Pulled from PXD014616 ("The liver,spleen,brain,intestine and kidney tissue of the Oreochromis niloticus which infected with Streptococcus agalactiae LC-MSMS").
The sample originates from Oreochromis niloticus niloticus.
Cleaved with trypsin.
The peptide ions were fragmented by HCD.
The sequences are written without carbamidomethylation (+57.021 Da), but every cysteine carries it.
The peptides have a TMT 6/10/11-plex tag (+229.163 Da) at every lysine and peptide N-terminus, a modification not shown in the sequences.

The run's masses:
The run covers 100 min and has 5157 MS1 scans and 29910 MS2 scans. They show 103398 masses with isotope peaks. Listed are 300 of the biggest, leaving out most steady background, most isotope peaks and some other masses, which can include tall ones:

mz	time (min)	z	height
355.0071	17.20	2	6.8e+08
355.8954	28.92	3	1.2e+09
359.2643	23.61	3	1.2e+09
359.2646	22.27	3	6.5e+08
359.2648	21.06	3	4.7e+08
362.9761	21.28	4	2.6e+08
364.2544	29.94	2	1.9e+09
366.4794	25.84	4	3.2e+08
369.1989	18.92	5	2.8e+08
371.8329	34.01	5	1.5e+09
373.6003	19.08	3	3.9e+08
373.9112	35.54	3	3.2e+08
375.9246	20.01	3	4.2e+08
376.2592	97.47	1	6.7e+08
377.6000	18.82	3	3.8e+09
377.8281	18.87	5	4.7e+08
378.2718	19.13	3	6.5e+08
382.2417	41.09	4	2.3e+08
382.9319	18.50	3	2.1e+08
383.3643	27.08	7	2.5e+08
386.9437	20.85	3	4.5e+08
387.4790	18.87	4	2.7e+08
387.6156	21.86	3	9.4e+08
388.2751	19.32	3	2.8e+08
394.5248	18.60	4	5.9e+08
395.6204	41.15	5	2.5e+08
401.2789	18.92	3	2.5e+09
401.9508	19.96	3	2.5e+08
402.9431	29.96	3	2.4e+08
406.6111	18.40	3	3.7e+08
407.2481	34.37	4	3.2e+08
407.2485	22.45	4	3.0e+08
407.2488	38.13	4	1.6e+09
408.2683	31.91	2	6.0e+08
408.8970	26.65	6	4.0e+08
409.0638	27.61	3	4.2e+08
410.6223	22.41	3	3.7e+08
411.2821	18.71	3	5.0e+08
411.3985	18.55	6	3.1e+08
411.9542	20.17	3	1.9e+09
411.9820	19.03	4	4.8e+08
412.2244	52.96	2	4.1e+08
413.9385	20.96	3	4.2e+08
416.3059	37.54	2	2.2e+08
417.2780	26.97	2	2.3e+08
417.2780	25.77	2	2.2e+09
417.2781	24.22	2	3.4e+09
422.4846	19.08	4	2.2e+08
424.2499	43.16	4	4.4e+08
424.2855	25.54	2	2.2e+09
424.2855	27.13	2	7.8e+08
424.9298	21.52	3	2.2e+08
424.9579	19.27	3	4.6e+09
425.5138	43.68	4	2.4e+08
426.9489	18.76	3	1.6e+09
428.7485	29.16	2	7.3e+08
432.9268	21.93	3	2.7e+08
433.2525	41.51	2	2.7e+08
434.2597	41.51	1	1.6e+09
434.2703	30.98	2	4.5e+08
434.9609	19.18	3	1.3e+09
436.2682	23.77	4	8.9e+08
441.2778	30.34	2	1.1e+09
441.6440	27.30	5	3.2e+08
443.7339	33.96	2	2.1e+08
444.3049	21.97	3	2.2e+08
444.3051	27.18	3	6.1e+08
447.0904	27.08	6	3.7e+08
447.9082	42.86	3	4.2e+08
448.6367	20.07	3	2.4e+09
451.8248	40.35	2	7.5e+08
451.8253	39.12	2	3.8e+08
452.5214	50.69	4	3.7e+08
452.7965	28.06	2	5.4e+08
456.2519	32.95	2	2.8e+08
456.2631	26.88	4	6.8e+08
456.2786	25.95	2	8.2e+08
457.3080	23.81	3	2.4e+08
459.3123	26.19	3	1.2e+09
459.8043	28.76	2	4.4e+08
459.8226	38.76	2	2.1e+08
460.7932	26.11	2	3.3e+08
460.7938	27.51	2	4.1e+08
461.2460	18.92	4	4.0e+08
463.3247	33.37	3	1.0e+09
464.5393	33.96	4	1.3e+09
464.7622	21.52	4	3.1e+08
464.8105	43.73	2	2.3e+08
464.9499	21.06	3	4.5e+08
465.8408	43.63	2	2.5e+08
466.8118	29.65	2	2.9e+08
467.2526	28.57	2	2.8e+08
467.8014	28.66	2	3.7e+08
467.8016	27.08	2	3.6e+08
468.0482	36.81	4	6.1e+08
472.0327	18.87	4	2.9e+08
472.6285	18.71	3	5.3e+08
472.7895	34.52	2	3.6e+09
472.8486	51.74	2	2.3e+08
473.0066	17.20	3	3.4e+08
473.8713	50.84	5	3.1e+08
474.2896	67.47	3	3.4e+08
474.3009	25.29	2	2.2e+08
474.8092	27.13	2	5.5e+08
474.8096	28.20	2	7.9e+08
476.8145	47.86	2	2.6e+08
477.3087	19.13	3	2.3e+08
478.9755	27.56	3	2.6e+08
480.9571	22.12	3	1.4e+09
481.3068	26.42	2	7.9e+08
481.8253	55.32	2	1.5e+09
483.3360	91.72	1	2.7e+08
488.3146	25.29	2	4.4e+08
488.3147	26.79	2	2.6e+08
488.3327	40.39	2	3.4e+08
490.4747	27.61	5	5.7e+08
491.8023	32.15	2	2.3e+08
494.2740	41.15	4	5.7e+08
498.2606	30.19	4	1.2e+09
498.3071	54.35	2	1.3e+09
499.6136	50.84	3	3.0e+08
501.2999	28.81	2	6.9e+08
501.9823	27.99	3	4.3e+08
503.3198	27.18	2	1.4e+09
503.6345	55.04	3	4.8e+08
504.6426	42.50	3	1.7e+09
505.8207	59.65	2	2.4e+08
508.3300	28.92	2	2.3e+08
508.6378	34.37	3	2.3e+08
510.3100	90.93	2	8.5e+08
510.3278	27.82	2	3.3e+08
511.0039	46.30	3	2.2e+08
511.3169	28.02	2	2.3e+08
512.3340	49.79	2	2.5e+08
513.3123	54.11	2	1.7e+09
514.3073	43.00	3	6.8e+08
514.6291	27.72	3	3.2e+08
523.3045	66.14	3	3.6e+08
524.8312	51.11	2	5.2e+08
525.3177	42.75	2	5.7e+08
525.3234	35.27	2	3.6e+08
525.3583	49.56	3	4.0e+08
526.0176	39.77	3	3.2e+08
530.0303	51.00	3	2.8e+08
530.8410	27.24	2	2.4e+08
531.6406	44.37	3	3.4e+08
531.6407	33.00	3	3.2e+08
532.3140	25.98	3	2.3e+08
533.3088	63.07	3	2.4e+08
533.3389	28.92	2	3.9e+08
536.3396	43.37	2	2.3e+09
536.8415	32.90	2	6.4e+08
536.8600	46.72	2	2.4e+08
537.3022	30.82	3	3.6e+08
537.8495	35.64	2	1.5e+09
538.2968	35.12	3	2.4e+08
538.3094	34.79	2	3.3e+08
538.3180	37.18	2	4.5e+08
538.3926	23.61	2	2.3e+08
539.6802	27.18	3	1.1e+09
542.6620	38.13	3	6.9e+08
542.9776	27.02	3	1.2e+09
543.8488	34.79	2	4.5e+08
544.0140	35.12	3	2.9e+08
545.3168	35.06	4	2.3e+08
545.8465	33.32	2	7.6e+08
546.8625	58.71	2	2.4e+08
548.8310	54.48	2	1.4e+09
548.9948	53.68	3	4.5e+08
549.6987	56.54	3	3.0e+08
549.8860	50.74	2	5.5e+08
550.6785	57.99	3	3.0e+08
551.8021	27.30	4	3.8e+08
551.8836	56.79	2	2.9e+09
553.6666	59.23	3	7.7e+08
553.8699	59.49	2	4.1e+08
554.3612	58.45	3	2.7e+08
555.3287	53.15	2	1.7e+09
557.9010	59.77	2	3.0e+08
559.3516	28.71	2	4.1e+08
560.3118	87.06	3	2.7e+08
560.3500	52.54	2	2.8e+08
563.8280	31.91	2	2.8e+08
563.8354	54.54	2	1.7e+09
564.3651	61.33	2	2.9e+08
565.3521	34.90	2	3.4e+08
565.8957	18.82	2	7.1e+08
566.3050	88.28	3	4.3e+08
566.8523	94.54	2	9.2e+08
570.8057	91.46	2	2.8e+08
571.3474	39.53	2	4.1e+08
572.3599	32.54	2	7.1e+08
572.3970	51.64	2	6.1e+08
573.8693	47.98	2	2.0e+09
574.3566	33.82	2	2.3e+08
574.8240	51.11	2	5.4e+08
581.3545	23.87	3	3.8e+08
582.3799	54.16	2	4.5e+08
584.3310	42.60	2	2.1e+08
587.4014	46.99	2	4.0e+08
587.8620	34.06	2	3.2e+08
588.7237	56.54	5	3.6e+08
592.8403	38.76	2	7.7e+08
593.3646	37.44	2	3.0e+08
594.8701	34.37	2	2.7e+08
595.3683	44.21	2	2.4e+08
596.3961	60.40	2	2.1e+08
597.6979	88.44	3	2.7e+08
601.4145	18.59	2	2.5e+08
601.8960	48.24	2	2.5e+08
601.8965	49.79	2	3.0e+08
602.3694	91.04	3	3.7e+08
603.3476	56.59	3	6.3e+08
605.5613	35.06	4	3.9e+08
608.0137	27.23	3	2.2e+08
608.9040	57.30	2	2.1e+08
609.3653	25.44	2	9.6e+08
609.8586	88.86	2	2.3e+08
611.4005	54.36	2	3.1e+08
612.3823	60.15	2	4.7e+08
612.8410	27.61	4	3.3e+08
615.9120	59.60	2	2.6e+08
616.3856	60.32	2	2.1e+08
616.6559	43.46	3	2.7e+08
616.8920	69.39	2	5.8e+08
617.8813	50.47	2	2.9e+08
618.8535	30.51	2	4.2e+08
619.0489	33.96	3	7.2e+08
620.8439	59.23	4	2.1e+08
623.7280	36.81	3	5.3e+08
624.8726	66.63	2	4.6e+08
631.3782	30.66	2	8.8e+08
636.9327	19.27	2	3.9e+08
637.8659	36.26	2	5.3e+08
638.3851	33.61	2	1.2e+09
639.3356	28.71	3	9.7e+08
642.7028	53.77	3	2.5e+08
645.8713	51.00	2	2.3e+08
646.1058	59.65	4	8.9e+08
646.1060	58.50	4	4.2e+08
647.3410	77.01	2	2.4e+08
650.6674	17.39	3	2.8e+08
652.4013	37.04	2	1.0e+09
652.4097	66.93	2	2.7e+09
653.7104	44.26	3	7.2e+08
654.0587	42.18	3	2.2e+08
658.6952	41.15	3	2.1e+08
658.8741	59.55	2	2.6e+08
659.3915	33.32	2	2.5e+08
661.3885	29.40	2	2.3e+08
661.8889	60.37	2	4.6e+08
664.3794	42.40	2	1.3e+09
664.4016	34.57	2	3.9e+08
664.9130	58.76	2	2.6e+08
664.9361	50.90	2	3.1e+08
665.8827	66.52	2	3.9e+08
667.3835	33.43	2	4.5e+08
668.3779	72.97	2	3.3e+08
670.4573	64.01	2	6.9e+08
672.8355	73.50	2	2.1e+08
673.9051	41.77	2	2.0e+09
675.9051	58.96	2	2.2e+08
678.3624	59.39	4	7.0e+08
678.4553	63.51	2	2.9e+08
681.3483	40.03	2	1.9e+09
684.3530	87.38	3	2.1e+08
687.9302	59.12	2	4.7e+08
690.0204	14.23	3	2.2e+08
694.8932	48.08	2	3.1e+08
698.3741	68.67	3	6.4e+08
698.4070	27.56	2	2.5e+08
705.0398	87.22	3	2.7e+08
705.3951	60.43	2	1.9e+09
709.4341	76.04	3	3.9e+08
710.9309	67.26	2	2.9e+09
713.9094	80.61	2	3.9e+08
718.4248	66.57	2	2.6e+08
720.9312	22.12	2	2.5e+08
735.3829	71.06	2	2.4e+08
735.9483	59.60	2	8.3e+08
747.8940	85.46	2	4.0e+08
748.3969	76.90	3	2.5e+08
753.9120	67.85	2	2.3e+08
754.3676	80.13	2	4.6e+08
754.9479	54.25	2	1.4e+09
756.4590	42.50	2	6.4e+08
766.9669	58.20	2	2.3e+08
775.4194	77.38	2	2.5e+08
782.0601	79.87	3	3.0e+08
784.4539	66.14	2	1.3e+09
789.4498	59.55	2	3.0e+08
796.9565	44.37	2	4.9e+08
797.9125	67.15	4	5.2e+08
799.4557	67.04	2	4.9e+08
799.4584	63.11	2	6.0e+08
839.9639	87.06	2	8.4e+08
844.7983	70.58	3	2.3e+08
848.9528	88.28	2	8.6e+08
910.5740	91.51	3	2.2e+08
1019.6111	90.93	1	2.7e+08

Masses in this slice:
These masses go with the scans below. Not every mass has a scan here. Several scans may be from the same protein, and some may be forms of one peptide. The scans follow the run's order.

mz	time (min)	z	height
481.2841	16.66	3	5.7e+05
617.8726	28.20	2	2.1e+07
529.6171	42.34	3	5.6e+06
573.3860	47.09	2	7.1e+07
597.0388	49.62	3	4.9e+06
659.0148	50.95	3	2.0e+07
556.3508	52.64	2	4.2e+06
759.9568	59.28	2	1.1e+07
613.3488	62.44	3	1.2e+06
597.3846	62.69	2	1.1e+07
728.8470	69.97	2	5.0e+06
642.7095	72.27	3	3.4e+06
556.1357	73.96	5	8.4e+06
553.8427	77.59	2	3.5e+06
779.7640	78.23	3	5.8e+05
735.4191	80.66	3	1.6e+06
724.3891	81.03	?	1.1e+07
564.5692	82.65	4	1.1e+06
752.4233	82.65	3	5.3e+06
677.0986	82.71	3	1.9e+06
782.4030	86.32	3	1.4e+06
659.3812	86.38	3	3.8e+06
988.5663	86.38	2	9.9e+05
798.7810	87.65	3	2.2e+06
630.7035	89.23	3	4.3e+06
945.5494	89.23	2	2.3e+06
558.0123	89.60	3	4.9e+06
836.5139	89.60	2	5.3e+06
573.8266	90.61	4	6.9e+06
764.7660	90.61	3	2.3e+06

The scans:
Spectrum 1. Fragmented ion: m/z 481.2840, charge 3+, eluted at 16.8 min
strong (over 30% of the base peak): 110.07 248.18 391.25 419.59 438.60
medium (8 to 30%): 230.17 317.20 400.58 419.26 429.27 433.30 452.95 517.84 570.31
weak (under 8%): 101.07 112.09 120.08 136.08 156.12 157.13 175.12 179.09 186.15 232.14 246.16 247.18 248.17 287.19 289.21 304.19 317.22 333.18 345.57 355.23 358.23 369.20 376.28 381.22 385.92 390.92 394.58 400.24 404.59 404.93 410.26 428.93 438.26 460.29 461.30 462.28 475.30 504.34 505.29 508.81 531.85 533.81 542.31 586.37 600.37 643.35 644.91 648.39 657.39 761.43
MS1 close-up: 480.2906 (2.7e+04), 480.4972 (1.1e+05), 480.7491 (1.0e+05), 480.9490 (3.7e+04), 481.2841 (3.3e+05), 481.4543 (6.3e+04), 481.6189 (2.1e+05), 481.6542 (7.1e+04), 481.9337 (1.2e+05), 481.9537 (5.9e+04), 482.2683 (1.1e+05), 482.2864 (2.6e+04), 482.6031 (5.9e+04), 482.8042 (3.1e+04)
Likeliest peptide: unassigned

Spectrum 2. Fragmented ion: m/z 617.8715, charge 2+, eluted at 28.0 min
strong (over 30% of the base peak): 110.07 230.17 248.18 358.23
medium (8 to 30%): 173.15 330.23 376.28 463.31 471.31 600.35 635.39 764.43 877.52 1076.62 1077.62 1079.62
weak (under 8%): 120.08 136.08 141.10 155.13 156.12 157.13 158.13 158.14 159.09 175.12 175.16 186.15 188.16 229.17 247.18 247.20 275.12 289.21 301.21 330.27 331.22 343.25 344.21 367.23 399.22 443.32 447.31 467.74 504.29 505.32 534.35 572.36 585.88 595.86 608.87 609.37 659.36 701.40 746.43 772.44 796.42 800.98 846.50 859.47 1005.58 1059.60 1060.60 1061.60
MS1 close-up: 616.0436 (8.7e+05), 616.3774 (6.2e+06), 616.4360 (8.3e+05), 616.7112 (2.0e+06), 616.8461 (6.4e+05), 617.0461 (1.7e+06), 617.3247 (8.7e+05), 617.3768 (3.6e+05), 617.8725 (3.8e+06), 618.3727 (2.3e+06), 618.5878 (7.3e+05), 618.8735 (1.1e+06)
Likeliest peptide: QLETASK
Match confidence: 50%
Not ruled out: QIETASK (prob. 50%)
Protein: a variant or close relative of NACHT domain-containing protein (A0A669D8W9)
Assigned peaks under the best match: whole tag = 230.17, a1 = 330.23, b1 = 358.23, y1 = 376.28, a2 = 443.32, y2 = 463.31, b2 = 471.31, y3 = 534.35, a3 = 572.36, b3 = 600.35, precursor-H2O++ = 608.87, precursor-NH3++ = 609.37, y4 = 635.39, b4 = 701.40, y5-H2O = 746.43, y5 = 764.43, b5 = 772.44, b6 = 859.47, y6 = 877.52

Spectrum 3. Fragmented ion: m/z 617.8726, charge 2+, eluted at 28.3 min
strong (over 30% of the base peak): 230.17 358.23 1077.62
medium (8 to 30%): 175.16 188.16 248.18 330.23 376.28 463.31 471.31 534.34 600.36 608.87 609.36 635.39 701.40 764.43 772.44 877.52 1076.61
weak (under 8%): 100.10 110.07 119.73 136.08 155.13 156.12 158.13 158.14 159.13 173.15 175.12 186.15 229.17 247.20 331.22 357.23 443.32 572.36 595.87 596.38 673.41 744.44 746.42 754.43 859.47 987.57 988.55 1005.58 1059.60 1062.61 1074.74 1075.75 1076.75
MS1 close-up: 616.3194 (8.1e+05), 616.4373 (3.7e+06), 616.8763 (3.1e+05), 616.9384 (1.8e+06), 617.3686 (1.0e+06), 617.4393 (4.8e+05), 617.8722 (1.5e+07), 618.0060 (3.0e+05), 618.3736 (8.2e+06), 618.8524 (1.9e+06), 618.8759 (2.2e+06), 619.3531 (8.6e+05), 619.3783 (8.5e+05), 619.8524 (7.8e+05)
Likeliest peptide: QLETASK
Match confidence: 50%
Not ruled out: QIETASK (prob. 50%)
Protein: a variant or close relative of NACHT domain-containing protein (A0A669D8W9)
Assigned peaks under the best match: whole tag = 230.17, a1 = 330.23, b1 = 358.23, y1 = 376.28, a2 = 443.32, y2 = 463.31, b2 = 471.31, y3 = 534.34, a3 = 572.36, b3 = 600.36, precursor-H2O++ = 608.87, precursor-NH3++ = 609.36, y4 = 635.39, a4 = 673.41, b4 = 701.40, a5 = 744.44, y5-H2O = 746.42, b5-H2O = 754.43, y5 = 764.43, b5 = 772.44, b6 = 859.47, y6 = 877.52

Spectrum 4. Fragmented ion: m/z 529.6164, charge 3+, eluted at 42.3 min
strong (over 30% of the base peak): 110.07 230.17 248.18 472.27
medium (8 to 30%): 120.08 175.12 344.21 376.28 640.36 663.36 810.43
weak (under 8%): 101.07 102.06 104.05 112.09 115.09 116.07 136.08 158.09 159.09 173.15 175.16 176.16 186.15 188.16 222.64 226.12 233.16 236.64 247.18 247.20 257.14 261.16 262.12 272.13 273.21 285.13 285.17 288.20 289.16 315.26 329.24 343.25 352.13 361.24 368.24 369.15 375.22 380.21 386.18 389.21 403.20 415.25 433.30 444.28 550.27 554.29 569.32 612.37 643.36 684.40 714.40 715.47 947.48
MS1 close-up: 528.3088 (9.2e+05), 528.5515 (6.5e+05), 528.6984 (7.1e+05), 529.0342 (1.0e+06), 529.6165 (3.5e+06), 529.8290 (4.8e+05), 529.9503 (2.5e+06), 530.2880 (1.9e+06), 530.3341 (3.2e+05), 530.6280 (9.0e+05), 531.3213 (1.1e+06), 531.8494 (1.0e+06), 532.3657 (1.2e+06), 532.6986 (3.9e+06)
Likeliest peptide: NQPAHFLFNNR
Match confidence: 99%
Not ruled out: none found
Protein: Uncharacterized LOC100704494 (LOC100704494, I3K3X0)
Assigned peaks: imm Q = 101.07, imm H = 110.07, imm R-NH3 = 112.09, imm F = 120.08, y1-NH3 = 158.09, y1 = 175.12, QP internal = 226.12, whole tag = 230.17, FL-CO internal = 233.16, HF-CO internal = 257.14, FL internal = 261.16, FN internal = 262.12, y2-NH3 = 272.13, HF internal = 285.13, y2 = 289.16, b1 = 344.21, b5-H2O++ = 380.21, y3-NH3 = 386.18, b5++ = 389.21, y3 = 403.20, a2 = 444.28, b2 = 472.27, y4 = 550.27, b3 = 569.32, a4 = 612.37, b4 = 640.36, y5 = 663.36, y6 = 810.43, y7 = 947.48

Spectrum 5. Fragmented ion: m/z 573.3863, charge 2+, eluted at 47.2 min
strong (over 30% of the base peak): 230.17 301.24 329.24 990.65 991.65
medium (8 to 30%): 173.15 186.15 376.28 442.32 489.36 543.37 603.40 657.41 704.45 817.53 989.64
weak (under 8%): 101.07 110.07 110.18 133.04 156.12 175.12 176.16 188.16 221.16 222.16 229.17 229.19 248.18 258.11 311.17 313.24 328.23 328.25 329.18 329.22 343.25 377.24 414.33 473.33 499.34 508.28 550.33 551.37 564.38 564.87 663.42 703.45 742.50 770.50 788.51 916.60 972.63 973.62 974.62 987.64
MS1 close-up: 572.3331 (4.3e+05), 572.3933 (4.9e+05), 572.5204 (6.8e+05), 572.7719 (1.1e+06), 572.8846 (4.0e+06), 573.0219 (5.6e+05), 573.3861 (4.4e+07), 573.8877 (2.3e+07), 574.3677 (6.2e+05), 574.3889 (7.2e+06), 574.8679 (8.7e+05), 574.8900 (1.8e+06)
Likeliest peptide: none found

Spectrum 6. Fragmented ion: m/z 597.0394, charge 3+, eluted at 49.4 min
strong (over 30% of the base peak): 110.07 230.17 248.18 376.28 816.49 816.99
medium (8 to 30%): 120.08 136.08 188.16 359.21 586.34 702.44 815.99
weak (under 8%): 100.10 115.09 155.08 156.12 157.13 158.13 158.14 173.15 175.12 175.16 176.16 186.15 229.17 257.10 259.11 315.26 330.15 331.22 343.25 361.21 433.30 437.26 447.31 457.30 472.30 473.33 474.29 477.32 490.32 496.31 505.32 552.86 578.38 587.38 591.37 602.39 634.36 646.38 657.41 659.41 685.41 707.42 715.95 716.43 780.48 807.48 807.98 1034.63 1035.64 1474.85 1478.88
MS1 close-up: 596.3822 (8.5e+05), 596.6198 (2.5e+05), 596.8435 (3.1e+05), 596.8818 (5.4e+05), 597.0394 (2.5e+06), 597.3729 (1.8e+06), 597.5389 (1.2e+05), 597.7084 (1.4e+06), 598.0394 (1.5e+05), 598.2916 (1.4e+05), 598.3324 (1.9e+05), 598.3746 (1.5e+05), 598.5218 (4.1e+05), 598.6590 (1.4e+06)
Likeliest peptide: ELNVLKEEK
Match confidence: 99%
Not ruled out: none found
Protein: NACHT domain-containing protein (A0A669D8W9)
Assigned peaks: whole tag = 230.17, a1 = 331.22, b1 = 359.21, y1 = 376.28, b2 = 472.30, y4++ = 496.31, y2 = 505.32, y5++ = 552.86, b6++ = 578.38, b3 = 586.34, precursor-NH3+++ = 591.37, y6++ = 602.39, y3 = 634.36, a4 = 657.41, y7++ = 659.41, b4 = 685.41, b8++ = 707.42, y8++ = 715.95, b5-H2O = 780.48

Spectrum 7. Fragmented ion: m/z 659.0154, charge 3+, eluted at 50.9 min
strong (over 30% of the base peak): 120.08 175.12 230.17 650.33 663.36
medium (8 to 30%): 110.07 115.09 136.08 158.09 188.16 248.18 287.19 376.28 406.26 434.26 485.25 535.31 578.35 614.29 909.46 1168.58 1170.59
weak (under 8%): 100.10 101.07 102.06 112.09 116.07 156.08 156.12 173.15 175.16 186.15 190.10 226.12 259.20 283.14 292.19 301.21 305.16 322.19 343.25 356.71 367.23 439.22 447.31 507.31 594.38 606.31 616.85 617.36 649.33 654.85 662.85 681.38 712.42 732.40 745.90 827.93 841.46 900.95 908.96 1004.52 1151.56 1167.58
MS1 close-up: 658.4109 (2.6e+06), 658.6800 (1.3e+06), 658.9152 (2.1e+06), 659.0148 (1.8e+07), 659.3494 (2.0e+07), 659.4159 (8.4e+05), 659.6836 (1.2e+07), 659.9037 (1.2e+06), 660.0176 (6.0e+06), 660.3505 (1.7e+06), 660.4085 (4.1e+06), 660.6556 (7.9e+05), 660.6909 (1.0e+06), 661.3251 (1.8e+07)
Likeliest peptide: GFTDPQKEEYFR
Match confidence: 99%
Not ruled out: none found
Protein: NACHT domain-containing protein (A0A669D8W9)
Assigned peaks: imm Q = 101.07, imm E = 102.06, imm R-NH3 = 112.09, imm F = 120.08, imm Y = 136.08, y1-NH3 = 158.09, y1 = 175.12, PQ internal = 226.12, whole tag = 230.17, a1 = 259.20, b1 = 287.19, y2-NH3 = 305.16, y2 = 322.19, a2 = 406.26, b2 = 434.26, y3 = 485.25, a3 = 507.31, b3 = 535.31, y7-NH3++ = 606.31, y4 = 614.29, b7++ = 616.85, b7++ M+1 = 617.36, b4 = 650.33, y8-NH3++ = 654.85, y8++ = 663.36, b8++ = 681.38, PQKE internal = 712.42, b9++ = 745.90, PQKEE internal = 841.46, PQKEEY internal = 1004.52

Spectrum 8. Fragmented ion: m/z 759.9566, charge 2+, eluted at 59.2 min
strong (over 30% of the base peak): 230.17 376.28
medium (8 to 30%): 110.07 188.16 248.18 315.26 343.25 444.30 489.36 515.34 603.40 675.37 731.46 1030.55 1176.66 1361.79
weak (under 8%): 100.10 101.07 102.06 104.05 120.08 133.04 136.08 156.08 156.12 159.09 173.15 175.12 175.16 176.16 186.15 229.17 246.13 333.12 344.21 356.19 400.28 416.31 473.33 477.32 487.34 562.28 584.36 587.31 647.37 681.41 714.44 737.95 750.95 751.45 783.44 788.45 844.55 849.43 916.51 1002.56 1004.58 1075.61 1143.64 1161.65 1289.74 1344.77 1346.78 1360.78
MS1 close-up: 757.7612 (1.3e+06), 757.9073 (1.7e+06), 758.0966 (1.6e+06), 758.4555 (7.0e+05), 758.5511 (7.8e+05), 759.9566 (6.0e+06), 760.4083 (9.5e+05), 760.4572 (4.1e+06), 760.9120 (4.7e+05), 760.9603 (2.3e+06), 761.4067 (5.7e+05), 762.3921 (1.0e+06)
Likeliest peptide: LTACIQNLK
Match confidence: 99%
Not ruled out: none found
Protein: Uncharacterized LOC100704494 (LOC100704494, I3K3X0)
Assigned peaks: imm Q = 101.07, imm C(cam) = 133.04, whole tag = 230.17, a1 = 315.26, TAC internal = 333.12, b1 = 343.25, IQN internal = 356.19, y1 = 376.28, a2 = 416.31, b2 = 444.30, a3 = 487.34, y2 = 489.36, b3 = 515.34, y3 = 603.40, a4 = 647.37, b4 = 675.37, y4-NH3 = 714.44, y4 = 731.46, precursor-H2O++ = 750.95, precursor-NH3++ = 751.45, b5 = 788.45, y5 = 844.55, b6 = 916.51, a7 = 1002.56, y6 = 1004.58, b7 = 1030.55, y7 = 1075.61, b8 = 1143.64, y8 = 1176.66

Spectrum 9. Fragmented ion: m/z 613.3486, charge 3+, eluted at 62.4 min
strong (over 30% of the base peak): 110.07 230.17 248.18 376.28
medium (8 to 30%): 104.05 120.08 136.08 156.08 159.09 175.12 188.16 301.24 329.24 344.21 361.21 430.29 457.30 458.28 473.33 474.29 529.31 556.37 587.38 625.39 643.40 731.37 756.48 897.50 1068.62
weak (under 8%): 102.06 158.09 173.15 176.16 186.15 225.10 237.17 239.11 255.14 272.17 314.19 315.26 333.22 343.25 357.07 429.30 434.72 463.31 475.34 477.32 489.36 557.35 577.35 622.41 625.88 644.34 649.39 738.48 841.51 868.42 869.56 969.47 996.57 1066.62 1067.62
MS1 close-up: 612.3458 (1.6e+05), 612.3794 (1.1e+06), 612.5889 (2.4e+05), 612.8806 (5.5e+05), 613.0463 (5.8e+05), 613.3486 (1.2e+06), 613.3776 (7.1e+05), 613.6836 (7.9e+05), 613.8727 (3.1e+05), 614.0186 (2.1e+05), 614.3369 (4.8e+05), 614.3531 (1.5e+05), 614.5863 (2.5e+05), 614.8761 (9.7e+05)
Likeliest peptide: NIVSLITHSDGVTPR
Match confidence: 99%
Not ruled out: none found
Protein: Uncharacterized LOC100704494 (LOC100704494, I3K3X0)
Assigned peaks: imm H = 110.07, y1-NH3 = 158.09, y1 = 175.12, whole tag = 230.17, y2-NH3 = 255.14, y2 = 272.17, b1 = 344.21, a2 = 429.30, y8++ = 434.72, b2 = 457.30, y5 = 529.31, b3 = 556.37, b4-H2O = 625.39, b4 = 643.40, y7 = 731.37, b5-H2O = 738.48, b5 = 756.48, y8 = 868.42, b6 = 869.56, y9 = 969.47

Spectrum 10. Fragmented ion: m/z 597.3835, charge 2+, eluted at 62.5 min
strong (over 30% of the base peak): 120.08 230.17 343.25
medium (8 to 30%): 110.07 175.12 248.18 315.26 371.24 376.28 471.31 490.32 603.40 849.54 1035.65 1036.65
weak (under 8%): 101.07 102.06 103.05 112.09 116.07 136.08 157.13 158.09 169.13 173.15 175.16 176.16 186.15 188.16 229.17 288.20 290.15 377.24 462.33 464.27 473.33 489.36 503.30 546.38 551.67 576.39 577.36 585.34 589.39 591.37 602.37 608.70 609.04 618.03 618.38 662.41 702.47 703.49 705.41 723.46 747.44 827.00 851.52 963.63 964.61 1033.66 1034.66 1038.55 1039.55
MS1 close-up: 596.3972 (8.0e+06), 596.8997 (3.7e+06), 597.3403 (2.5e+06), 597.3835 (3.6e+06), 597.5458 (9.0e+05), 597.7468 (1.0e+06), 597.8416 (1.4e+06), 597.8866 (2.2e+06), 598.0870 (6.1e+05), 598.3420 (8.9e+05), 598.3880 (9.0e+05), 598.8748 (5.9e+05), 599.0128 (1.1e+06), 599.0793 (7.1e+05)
Likeliest peptide: LFSAGLK
Match confidence: 85%
Not ruled out: none found
Protein: a variant or close relative of NACHT domain-containing protein (A0A669D8W9)
Assigned peaks: imm F = 120.08, whole tag = 230.17, a1 = 315.26, b1 = 343.25, y1 = 376.28, a2 = 462.33, y2 = 489.36, b2 = 490.32, y3 = 546.38, b3 = 577.36, b5 = 705.41, y6 = 851.52

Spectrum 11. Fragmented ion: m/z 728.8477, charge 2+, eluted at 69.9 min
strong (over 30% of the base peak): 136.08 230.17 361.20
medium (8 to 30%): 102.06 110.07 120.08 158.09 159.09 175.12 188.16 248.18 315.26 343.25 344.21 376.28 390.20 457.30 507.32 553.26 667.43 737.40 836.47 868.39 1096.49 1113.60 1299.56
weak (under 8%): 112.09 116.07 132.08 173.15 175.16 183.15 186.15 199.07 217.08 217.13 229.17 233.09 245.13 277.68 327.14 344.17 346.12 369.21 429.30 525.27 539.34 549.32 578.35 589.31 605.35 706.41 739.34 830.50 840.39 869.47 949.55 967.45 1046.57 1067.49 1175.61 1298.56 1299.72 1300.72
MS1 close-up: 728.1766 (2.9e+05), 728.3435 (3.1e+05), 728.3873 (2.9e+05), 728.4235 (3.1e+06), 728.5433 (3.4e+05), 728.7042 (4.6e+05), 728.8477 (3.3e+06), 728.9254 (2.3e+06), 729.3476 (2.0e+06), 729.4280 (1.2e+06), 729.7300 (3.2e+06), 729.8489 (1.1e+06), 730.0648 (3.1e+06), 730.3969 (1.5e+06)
Likeliest peptide: CYWEVEWR
Match confidence: 99%
Not ruled out: none found
Protein: NACHT domain-containing protein (A0A669D8W9)
Assigned peaks: imm E = 102.06, imm R-NH3 = 112.09, imm Y = 136.08, y1-NH3 = 158.09, imm W = 159.09, y1 = 175.12, whole tag = 230.17, y2-NH3 = 344.17, y2 = 361.20, b1 = 390.20, a2 = 525.27, b2 = 553.26, y4 = 589.31, b3 = 739.34, a4 = 840.39, b4 = 868.39, b5 = 967.45, y7 = 1067.49, b6 = 1096.49

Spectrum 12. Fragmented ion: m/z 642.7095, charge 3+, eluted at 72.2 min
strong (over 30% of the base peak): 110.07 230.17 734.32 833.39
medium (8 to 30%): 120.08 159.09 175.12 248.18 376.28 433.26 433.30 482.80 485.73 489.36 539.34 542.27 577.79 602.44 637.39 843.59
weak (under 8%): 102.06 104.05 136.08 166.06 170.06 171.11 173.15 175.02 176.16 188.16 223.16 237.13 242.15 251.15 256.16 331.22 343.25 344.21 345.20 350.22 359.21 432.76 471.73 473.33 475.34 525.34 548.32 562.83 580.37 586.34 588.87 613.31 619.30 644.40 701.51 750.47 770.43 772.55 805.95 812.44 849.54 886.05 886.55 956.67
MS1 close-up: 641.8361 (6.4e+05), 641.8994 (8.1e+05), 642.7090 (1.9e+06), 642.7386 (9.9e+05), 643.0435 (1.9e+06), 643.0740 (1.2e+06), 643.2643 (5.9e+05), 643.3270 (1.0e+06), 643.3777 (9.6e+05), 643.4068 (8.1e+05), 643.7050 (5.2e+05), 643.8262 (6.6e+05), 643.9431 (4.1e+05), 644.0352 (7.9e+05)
Likeliest peptide: EMEDVHLAAVILK
Match confidence: 99%
Not ruled out: none found
Protein: Rho GTPase-activating protein 1 (arhgap1, I3J733)
Assigned peaks: imm E = 102.06, imm M = 104.05, imm H = 110.07, AV internal = 171.11, HL-CO internal = 223.16, whole tag = 230.17, VH internal = 237.13, AAV internal = 242.15, HL internal = 251.15, LAA internal = 256.16, a1 = 331.22, VHL internal = 350.22, b1 = 359.21, y1 = 376.28, b6++ = 485.73, y2 = 489.36, b7++ = 542.27, b8++ = 577.79, y3 = 602.44, b9++ = 613.31, b3 = 619.30, y4 = 701.51, b4 = 734.32, y5 = 772.55, b5 = 833.39, y6 = 843.59, y7 = 956.67

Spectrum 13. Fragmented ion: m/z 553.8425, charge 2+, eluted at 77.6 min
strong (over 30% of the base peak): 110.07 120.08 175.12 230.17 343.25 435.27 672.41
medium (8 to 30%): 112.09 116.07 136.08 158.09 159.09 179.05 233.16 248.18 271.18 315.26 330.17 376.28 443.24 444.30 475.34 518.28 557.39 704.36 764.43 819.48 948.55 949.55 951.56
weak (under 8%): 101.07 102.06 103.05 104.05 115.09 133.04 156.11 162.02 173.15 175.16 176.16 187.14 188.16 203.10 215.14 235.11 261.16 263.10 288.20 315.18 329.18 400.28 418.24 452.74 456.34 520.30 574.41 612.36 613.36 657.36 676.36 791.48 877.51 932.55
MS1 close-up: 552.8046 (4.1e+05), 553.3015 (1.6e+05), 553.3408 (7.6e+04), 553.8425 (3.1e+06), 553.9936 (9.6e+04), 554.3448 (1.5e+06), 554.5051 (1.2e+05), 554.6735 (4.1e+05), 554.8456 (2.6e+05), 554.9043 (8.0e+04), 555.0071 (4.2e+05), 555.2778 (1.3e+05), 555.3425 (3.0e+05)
Likeliest peptide: ITLDFLR
Match confidence: 99%
Not ruled out: none found
Protein: a variant or close relative of NACHT domain-containing protein (A0A669D8W9)
Assigned peaks: imm R-NH3 = 112.09, imm F = 120.08, y1-NH3 = 158.09, y1 = 175.12, TL-CO internal = 187.14, TL internal = 215.14, whole tag = 230.17, FL-CO internal = 233.16, DF-CO internal = 235.11, FL internal = 261.16, DF internal = 263.10, y2-NH3 = 271.18, y2 = 288.20, a1 = 315.26, TLD internal = 330.17, b1 = 343.25, y3-NH3 = 418.24, y3 = 435.27, b2 = 444.30, b3 = 557.39, b4 = 672.41, y6 = 764.43, a5 = 791.48, b5 = 819.48

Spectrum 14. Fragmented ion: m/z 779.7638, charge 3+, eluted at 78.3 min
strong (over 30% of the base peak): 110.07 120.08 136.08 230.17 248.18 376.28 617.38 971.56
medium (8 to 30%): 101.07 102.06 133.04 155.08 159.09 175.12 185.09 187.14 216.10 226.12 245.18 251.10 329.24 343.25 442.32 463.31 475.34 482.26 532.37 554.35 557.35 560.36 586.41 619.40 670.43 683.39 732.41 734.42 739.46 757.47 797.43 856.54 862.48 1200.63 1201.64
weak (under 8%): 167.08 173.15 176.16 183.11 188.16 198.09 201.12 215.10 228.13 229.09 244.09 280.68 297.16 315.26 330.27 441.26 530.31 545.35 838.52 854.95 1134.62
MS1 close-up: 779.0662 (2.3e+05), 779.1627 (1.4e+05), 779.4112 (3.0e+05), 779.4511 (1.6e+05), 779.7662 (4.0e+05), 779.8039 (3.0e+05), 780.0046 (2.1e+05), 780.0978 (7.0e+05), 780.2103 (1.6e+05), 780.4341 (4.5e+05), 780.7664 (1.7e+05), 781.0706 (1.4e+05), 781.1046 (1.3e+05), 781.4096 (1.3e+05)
Likeliest peptide: VLDLSVDYNNLQDSGVK
Match confidence: 99%
Not ruled out: none found
Protein: NACHT domain-containing protein (A0A669D8W9)
Assigned peaks: imm Q = 101.07, imm Y = 136.08, whole tag = 230.17, b1 = 329.24, y1 = 376.28, b2 = 442.32, y2 = 475.34, y3 = 532.37, b3 = 557.35, y4 = 619.40, b4 = 670.43, y5 = 734.42, b5-H2O = 739.46, b5 = 757.47, b6-H2O = 838.52, b6 = 856.54, y6 = 862.48, b7 = 971.56, b8 = 1134.62

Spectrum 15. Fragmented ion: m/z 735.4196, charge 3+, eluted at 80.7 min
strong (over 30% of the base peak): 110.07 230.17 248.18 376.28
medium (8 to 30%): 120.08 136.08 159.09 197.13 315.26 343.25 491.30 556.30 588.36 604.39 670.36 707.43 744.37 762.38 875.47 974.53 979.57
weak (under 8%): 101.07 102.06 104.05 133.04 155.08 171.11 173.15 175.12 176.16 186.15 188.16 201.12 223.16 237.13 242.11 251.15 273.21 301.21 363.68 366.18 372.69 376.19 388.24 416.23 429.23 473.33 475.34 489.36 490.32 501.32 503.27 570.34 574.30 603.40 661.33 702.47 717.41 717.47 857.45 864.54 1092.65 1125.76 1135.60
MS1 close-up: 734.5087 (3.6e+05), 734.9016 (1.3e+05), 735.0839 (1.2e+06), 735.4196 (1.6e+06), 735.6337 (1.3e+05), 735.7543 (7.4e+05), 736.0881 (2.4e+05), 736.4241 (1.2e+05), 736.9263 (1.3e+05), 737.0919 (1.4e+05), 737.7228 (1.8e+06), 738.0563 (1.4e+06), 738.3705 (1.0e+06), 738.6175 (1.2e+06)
Likeliest peptide: ADSASTIVHLDFLIDK isolated at M+1
Match confidence: 99%
Not ruled out: none found
Protein: Uncharacterized LOC100704494 (LOC100704494, I3K3X0)
Assigned peaks: imm H = 110.07, imm F = 120.08, HL-CO internal = 223.16, whole tag = 230.17, VH internal = 237.13, HL internal = 251.15, a1 = 273.21, b1 = 301.21, HLD internal = 366.18, LDF internal = 376.19, y1 = 376.28, a2 = 388.24, b2 = 416.23, y2 = 491.30, b3 = 503.27, b9++ = 556.30, b4 = 574.30, y3 = 604.39, b5 = 661.33, b11++ = 670.36, y4 = 717.47, b6-H2O = 744.37, b6 = 762.38, b7-H2O = 857.45, y5 = 864.54, b7 = 875.47, b8 = 974.53, y6 = 979.57, y7 = 1092.65

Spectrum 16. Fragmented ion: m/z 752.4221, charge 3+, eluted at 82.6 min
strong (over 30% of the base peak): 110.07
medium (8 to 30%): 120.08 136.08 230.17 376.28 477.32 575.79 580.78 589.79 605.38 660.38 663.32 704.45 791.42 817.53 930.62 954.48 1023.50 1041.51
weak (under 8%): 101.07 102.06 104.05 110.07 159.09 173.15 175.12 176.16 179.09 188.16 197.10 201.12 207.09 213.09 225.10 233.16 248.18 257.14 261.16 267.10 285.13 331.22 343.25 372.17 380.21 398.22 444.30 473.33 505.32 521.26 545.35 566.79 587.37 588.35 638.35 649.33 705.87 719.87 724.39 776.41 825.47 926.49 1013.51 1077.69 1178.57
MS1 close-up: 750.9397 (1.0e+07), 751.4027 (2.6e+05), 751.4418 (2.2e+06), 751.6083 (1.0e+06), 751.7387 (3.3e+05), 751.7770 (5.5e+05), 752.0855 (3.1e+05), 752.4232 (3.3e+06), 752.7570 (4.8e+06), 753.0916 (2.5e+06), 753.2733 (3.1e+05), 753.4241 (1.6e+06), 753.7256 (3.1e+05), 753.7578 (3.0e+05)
Likeliest peptide: TLTDMYSHFLLVQTK
Match confidence: 99%
Not ruled out: none found
Protein: a variant or close relative of NACHT domain-containing protein (A0A669D8W9)
Assigned peaks: imm Q = 101.07, imm M = 104.05, imm H = 110.07, imm F = 120.08, imm Y = 136.08, SH-CO internal = 197.10, SH-H2O internal = 207.09, SH internal = 225.10, whole tag = 230.17, FL-CO internal = 233.16, HF-CO internal = 257.14, FL internal = 261.16, HF internal = 285.13, b1 = 331.22, SHF internal = 372.17, y1 = 376.28, HFL internal = 398.22, b2 = 444.30, y2 = 477.32, b3 = 545.35, b8-H2O++ = 580.78, y3-H2O = 587.37, y3-NH3 = 588.35, b8++ = 589.79, y3 = 605.38, b4 = 660.38, b9++ = 663.32, y4 = 704.45, b10++ = 719.87, b11++ = 776.41, b5 = 791.42, y5 = 817.53, a6 = 926.49, y6 = 930.62, b6 = 954.48, a7 = 1013.51, b7-H2O = 1023.50, b7 = 1041.51, y7 = 1077.69, b8 = 1178.57

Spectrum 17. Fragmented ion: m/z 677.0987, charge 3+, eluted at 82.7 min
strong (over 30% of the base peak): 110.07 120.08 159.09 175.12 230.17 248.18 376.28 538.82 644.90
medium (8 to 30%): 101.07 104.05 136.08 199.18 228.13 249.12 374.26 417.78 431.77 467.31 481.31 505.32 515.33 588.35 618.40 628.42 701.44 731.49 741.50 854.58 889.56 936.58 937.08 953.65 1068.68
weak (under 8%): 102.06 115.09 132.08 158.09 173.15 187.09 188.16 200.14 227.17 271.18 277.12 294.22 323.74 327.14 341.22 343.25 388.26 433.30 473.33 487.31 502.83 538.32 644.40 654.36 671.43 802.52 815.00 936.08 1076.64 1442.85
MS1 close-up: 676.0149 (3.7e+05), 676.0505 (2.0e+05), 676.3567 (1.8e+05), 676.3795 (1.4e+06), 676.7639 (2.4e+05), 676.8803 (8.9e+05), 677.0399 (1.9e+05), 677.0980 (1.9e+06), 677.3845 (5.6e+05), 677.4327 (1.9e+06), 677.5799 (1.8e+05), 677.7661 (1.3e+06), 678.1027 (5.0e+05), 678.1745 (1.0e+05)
Likeliest peptide: KSTSVDVLLINLIR
Match confidence: 99%
Not ruled out: none found
Protein: NACHT domain-containing protein (A0A669D8W9)
Assigned peaks: y1-NH3 = 158.09, y1 = 175.12, whole tag = 230.17, y2-NH3 = 271.18, b1++ = 294.22, LIN internal = 341.22, b3++ = 388.26, b4++ = 431.77, b5++ = 481.31, y4 = 515.33, b6++ = 538.82, b7++ = 588.35, y5 = 628.42, b8++ = 644.90, precursor-NH3+++ = 671.43, b9++ = 701.44, y6 = 741.50, b11++ = 815.00, y7 = 854.58, y8 = 953.65, y9 = 1068.68, b6 = 1076.64, y13 = 1442.85

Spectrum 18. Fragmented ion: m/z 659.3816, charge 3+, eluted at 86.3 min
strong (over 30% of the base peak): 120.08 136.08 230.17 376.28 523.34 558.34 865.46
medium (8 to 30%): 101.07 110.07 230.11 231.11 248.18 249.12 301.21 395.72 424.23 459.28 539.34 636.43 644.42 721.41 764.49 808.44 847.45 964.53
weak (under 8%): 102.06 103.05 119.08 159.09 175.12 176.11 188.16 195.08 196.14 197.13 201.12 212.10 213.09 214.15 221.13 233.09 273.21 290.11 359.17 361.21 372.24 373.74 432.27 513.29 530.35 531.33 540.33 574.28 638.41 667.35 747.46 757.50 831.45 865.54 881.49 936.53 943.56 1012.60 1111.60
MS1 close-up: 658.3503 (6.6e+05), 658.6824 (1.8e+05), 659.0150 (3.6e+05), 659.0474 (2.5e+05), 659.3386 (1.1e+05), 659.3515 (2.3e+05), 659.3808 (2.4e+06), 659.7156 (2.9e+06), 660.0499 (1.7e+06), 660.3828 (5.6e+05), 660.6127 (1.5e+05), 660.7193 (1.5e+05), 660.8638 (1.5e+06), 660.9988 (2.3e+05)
Likeliest peptide: AASVYSGVFTQIFK
Match confidence: 99%
Not ruled out: none found
Protein: NACHT domain-containing protein (A0A669D8W9)
Assigned peaks: imm Q = 101.07, imm F = 120.08, imm Y = 136.08, TQ-H2O internal = 212.10, FT-CO internal = 221.13, TQ internal = 230.11, whole tag = 230.17, FT-H2O internal = 231.11, FT internal = 249.12, a1 = 273.21, b1 = 301.21, b2 = 372.24, y1 = 376.28, b3 = 459.28, y2 = 523.34, a4 = 530.35, b4-H2O = 540.33, b4 = 558.34, y3 = 636.43, b5 = 721.41, y4-NH3 = 747.46, y4 = 764.49, b6 = 808.44, b7-H2O = 847.45, b7 = 865.46, y5 = 865.54, a8 = 936.53, b8 = 964.53, y6 = 1012.60, b9 = 1111.60

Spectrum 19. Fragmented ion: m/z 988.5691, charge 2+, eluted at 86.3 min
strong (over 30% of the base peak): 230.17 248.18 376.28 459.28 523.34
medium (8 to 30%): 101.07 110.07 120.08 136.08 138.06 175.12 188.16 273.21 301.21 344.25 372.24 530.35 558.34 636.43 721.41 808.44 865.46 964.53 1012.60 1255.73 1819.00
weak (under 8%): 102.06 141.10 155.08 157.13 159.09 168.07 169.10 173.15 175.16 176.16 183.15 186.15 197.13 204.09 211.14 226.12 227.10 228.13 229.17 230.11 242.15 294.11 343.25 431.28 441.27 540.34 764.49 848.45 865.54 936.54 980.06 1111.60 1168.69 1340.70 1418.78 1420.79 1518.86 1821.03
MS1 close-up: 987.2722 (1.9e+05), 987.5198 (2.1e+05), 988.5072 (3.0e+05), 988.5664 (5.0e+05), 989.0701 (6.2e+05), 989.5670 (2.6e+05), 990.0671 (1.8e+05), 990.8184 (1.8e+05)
Same neutral mass as scan 18, at another charge and at about the same time. Shared peaks include scan 18's b8, b9, y1, y2, y3, y4, y5 and y6.
Likeliest peptide: AASVYSGVFTQIFK
Match confidence: 99%
Not ruled out: none found
Protein: NACHT domain-containing protein (A0A669D8W9)
Assigned peaks: imm Q = 101.07, imm F = 120.08, imm Y = 136.08, TQ internal = 230.11, whole tag = 230.17, QI internal = 242.15, a1 = 273.21, b1 = 301.21, a2 = 344.25, b2 = 372.24, y1 = 376.28, a3 = 431.28, b3-H2O = 441.27, b3 = 459.28, y2 = 523.34, a4 = 530.35, b4-H2O = 540.34, b4 = 558.34, y3 = 636.43, b5 = 721.41, y4 = 764.49, b6 = 808.44, b7 = 865.46, y5 = 865.54, a8 = 936.54, b8 = 964.53, precursor-NH3++ = 980.06, y6 = 1012.60, b9 = 1111.60, y8 = 1168.69, y9 = 1255.73, b11 = 1340.70, y10 = 1418.78

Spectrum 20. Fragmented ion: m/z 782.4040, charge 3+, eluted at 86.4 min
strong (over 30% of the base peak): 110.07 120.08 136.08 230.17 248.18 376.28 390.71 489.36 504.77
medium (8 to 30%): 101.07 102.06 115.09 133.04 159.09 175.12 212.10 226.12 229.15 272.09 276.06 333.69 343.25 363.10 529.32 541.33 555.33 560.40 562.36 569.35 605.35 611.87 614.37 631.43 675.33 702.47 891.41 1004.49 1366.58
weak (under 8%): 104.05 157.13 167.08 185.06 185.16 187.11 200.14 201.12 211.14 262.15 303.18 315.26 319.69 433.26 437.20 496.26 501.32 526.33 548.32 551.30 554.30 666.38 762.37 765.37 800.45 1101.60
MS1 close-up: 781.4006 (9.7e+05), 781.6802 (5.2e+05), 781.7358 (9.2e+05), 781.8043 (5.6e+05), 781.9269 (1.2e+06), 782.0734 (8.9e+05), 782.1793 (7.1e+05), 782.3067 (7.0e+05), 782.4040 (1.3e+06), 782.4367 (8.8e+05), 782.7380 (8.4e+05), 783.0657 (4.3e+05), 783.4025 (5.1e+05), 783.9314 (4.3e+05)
Likeliest peptide: DCGLSEISCDYLAAALK isolated at M+1
Match confidence: 35%
Not ruled out: DCGLSELSCDYLAAALK isolated at M+1 (prob. 35%); GCDLSEISCDYLAAALK isolated at M+1 (prob. 25%)
Protein: a variant or close relative of NACHT domain-containing protein (A0A669D8W9), if the peptide is right
Assigned peaks under the best match: imm E = 102.06, imm C(cam) = 133.04, imm Y = 136.08, whole tag = 230.17, SCD internal = 363.10, y1 = 376.28, y2 = 489.36, y3 = 560.40, y4 = 631.43, b4 = 675.33, y5 = 702.47, b5 = 762.37, b6 = 891.41, b7 = 1004.49, b10 = 1366.58

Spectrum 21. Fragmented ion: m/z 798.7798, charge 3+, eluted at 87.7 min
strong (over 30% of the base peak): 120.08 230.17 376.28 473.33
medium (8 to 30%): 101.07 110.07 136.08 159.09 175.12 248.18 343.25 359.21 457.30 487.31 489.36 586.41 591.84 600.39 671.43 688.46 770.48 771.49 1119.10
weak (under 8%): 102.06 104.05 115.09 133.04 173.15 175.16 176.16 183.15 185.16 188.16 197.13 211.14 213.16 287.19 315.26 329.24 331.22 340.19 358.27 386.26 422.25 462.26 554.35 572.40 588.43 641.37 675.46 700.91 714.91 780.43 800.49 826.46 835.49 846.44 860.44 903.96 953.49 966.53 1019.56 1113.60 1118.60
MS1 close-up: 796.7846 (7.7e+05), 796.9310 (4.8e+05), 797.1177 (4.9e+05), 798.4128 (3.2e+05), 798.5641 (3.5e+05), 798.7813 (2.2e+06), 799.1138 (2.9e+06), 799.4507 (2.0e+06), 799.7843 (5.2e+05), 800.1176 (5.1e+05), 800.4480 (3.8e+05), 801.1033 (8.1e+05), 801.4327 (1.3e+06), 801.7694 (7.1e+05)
Likeliest peptide: ELNTRPLEVFMCSVLK
Match confidence: 99%
Not ruled out: none found
Protein: small monomeric GTPase (sar1b, A0A669B5L0)
Assigned peaks: imm E = 102.06, imm M = 104.05, imm F = 120.08, imm C(cam) = 133.04, whole tag = 230.17, a1 = 331.22, PLE internal = 340.19, y1-H2O = 358.27, b1 = 359.21, y1 = 376.28, b5++ = 422.25, b6-NH3++ = 462.26, y2 = 489.36, y3 = 588.43, b8++ = 591.84, b9++ = 641.37, y4 = 675.46, b10++ = 714.91, b11++ = 780.43, b5-NH3 = 826.46, y5 = 835.49, b12++ = 860.44, b13++ = 903.96, b14++ = 953.49, y6 = 966.53, y7 = 1113.60

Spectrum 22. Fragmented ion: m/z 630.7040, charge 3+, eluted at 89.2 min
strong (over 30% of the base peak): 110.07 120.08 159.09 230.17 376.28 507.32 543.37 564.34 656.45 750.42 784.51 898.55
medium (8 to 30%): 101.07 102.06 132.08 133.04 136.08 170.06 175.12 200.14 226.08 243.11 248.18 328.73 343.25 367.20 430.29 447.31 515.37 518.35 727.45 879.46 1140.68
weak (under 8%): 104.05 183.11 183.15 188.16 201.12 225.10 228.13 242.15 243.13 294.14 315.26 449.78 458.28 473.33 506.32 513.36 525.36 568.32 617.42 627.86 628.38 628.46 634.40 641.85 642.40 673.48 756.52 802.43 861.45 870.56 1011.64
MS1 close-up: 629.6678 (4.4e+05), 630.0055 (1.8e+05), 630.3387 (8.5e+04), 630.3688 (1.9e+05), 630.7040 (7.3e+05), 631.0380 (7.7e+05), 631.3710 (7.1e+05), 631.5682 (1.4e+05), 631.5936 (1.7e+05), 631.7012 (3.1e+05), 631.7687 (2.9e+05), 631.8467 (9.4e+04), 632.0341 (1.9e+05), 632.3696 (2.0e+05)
Likeliest peptide: LSLLQNLEWGMK
Match confidence: 99%
Not ruled out: none found
Protein: Uncharacterized LOC100704494 (LOC100704494, I3K3X0)
Assigned peaks: imm Q = 101.07, imm E = 102.06, imm M = 104.05, imm W = 159.09, SL-H2O internal = 183.11, NL-CO internal = 200.14, SL internal = 201.12, NL internal = 228.13, whole tag = 230.17, LQ internal = 242.15, QN internal = 243.11, LE internal = 243.13, a1 = 315.26, b1 = 343.25, y4-NH3++ = 367.20, y1 = 376.28, b2 = 430.29, y2 = 507.32, a3 = 515.37, b3-H2O = 525.36, b3 = 543.37, y3 = 564.34, a4 = 628.46, b4 = 656.45, y4 = 750.42, a5 = 756.52, b5 = 784.51, y5-H2O = 861.45, a6 = 870.56, y5 = 879.46, b6 = 898.55, b7 = 1011.64, b8 = 1140.68

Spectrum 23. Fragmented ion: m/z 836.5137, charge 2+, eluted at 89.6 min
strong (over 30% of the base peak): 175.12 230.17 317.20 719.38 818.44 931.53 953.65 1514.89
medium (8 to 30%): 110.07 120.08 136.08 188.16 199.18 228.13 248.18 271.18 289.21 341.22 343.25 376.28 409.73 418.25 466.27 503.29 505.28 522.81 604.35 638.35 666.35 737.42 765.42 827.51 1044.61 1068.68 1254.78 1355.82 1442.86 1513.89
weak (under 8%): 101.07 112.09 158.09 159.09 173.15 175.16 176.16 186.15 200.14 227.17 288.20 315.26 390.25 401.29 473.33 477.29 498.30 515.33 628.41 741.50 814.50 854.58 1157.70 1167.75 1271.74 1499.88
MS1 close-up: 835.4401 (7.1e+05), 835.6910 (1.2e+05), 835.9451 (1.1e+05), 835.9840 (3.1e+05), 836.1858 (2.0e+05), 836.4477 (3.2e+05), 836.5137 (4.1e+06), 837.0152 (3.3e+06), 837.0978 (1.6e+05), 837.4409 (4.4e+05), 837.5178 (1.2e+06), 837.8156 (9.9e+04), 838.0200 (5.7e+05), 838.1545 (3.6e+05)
Against scan 17, the neutral mass is about 357.26 Da lighter. Shared peaks include scan 17's y1, y4, y5, y6, y7, y8 and y9. Shifted by that mass: that scan's b6 to 719.38 (b5 here).
Likeliest peptide: STSVDVLLINLIR
Match confidence: 99%
Not ruled out: none found
Protein: NACHT domain-containing protein (A0A669D8W9)
Assigned peaks: imm R-NH3 = 112.09, y1-NH3 = 158.09, y1 = 175.12, LL-CO internal = 199.18, IN-CO internal = 200.14, LL internal = 227.17, IN internal = 228.13, whole tag = 230.17, y2-NH3 = 271.18, y2 = 288.20, a1 = 289.21, b1 = 317.20, LIN internal = 341.22, a2 = 390.25, y3 = 401.29, b2 = 418.25, a3 = 477.29, y4-NH3 = 498.30, b3 = 505.28, y4 = 515.33, b4 = 604.35, y5 = 628.41, b5 = 719.38, y6 = 741.50, b6 = 818.44, precursor-H2O++ = 827.51, y7 = 854.58, b7 = 931.53, y8 = 953.65, b8 = 1044.61, y9 = 1068.68, b9 = 1157.70, y10 = 1167.75, y11 = 1254.78, b10 = 1271.74, y12 = 1355.82

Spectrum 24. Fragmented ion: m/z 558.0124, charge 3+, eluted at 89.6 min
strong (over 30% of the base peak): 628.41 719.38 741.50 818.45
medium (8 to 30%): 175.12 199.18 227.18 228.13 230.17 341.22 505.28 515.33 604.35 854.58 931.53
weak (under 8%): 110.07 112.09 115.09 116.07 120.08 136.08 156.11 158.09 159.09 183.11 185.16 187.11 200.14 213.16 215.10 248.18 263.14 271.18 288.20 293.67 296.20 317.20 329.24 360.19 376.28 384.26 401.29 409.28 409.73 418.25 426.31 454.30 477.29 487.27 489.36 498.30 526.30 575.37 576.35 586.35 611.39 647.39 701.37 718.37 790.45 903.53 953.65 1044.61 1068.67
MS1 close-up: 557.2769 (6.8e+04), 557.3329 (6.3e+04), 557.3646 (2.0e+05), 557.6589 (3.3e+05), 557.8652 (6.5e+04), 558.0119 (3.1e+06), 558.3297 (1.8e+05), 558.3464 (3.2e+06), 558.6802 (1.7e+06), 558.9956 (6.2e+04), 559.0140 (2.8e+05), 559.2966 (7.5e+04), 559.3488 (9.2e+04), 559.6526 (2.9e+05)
Same neutral mass as scan 23, in a different charge state and at about the same time. Shared peaks include that scan's y2, y3, y4, y5, y6, y7, y8 and y9.
Likeliest peptide: STSVDVLLINLIR
Match confidence: 99%
Not ruled out: none found
Protein: NACHT domain-containing protein (A0A669D8W9)
Assigned peaks: imm R-NH3 = 112.09, y1-NH3 = 158.09, y1 = 175.12, VL-CO internal = 185.16, SV internal = 187.11, LL-CO internal = 199.18, IN-CO internal = 200.14, VL internal = 213.16, VD internal = 215.10, LL internal = 227.18, IN internal = 228.13, whole tag = 230.17, y2-NH3 = 271.18, y2 = 288.20, b1 = 317.20, LIN internal = 341.22, y3-NH3 = 384.26, y3 = 401.29, b2 = 418.25, LLIN internal = 454.30, a3 = 477.29, b3-H2O = 487.27, y4-NH3 = 498.30, b3 = 505.28, y4 = 515.33, y10-H2O++ = 575.37, a4 = 576.35, b4 = 604.35, y5-NH3 = 611.39, y5 = 628.41, b5-H2O = 701.37, b5 = 719.38, y6 = 741.50, a6 = 790.45, b6 = 818.45, y7 = 854.58, a7 = 903.53, b7 = 931.53, y8 = 953.65, b8 = 1044.61, y9 = 1068.67

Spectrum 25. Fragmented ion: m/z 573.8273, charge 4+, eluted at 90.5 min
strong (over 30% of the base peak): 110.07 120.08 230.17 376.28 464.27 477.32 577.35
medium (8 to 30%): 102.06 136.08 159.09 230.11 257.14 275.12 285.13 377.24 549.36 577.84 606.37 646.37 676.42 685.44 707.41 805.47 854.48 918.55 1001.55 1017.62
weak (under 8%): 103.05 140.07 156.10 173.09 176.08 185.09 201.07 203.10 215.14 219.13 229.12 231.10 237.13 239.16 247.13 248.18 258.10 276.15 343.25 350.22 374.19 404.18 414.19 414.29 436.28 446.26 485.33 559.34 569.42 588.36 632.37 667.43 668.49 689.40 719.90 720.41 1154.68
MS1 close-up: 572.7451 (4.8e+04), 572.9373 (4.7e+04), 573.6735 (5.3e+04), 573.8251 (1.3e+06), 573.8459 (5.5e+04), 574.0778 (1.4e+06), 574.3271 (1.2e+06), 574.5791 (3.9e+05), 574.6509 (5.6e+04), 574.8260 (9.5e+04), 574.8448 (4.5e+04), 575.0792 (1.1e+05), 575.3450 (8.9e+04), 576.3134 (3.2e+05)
Likeliest peptide: FSLVELVHHFFTETK
Match confidence: 99%
Not ruled out: none found
Protein: NACHT domain-containing protein (A0A669D8W9)
Assigned peaks: imm E = 102.06, imm H = 110.07, imm F = 120.08, TE-CO internal = 203.10, VE internal = 229.12, whole tag = 230.17, TE internal = 231.10, VH internal = 237.13, y2++ = 239.16, HH-CO internal = 247.13, HF-CO internal = 257.14, HH internal = 275.12, HF internal = 285.13, LVH internal = 350.22, VHH internal = 374.19, y1 = 376.28, b1 = 377.24, a2 = 436.28, b2-H2O = 446.26, b2 = 464.27, y2 = 477.32, a3 = 549.36, b3-H2O = 559.34, b3 = 577.35, b8++ = 577.84, y3-H2O = 588.36, y3 = 606.37, b9++ = 646.37, b4 = 676.42, y4-H2O = 689.40, y4 = 707.41, b10++ = 719.90, b10++ M+1 = 720.41, b5 = 805.47, y5 = 854.48, b6 = 918.55, y6 = 1001.55, b7 = 1017.62, b8 = 1154.68

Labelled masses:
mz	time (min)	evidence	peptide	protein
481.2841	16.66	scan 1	unassigned	-
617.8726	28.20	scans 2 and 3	QLETASK (I or L uncertain)	a variant or close relative of NACHT domain-containing protein (A0A669D8W9)
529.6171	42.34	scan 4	NQPAHFLFNNR	Uncharacterized LOC100704494 (I3K3X0)
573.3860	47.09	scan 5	unassigned	-
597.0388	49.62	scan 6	ELNVLKEEK	NACHT domain-containing protein (A0A669D8W9)
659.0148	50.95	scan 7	GFTDPQKEEYFR	NACHT domain-containing protein (A0A669D8W9)
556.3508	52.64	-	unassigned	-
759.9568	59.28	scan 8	LTACIQNLK	Uncharacterized LOC100704494 (I3K3X0)
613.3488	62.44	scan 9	NIVSLITHSDGVTPR	Uncharacterized LOC100704494 (I3K3X0)
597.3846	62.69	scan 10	LFSAGLK	a variant or close relative of NACHT domain-containing protein (A0A669D8W9)
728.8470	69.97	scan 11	CYWEVEWR	NACHT domain-containing protein (A0A669D8W9)
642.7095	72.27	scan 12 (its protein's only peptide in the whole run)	EMEDVHLAAVILK	arhgap1 (rests on one peptide)
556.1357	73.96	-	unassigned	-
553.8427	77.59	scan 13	ITLDFLR	a variant or close relative of NACHT domain-containing protein (A0A669D8W9)
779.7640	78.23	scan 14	VLDLSVDYNNLQDSGVK	NACHT domain-containing protein (A0A669D8W9)
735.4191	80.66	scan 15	ADSASTIVHLDFLIDK isolated at M+1	Uncharacterized LOC100704494 (I3K3X0)
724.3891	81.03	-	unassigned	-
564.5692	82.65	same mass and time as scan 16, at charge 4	TLTDMYSHFLLVQTK	a variant or close relative of NACHT domain-containing protein (A0A669D8W9)
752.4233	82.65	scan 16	TLTDMYSHFLLVQTK	a variant or close relative of NACHT domain-containing protein (A0A669D8W9)
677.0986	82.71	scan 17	KSTSVDVLLINLIR	NACHT domain-containing protein (A0A669D8W9)
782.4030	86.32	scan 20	DCGLSEISCDYLAAALK isolated at M+1 (only a guess)	a variant or close relative of NACHT domain-containing protein (A0A669D8W9), if the peptide is right
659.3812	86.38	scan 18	AASVYSGVFTQIFK	NACHT domain-containing protein (A0A669D8W9)
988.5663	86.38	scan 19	AASVYSGVFTQIFK	NACHT domain-containing protein (A0A669D8W9)
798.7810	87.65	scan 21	ELNTRPLEVFMCSVLK	sar1b
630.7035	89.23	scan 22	LSLLQNLEWGMK	Uncharacterized LOC100704494 (I3K3X0)
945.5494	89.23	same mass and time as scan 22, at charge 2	LSLLQNLEWGMK	Uncharacterized LOC100704494 (I3K3X0)
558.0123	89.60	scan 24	STSVDVLLINLIR	NACHT domain-containing protein (A0A669D8W9)
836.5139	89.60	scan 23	STSVDVLLINLIR	NACHT domain-containing protein (A0A669D8W9)
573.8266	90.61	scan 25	FSLVELVHHFFTETK	NACHT domain-containing protein (A0A669D8W9)
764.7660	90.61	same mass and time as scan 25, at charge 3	FSLVELVHHFFTETK	NACHT domain-containing protein (A0A669D8W9)

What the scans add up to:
- Scans 2, 3, 6, 7, 10, 11, 13, 14, 16, 17, 18, 19, 23, 24 and 25: 12 peptides of NACHT domain-containing protein (A0A669D8W9) or of its close relatives. Scan 20 may belong here too.
- Scans 4, 8, 9, 15 and 22: 5 peptides of Uncharacterized LOC100704494 (LOC100704494, I3K3X0). These scans cover residues 197-211, 230-240, 292-300, 440-451 and 478-493 of its 537 residues.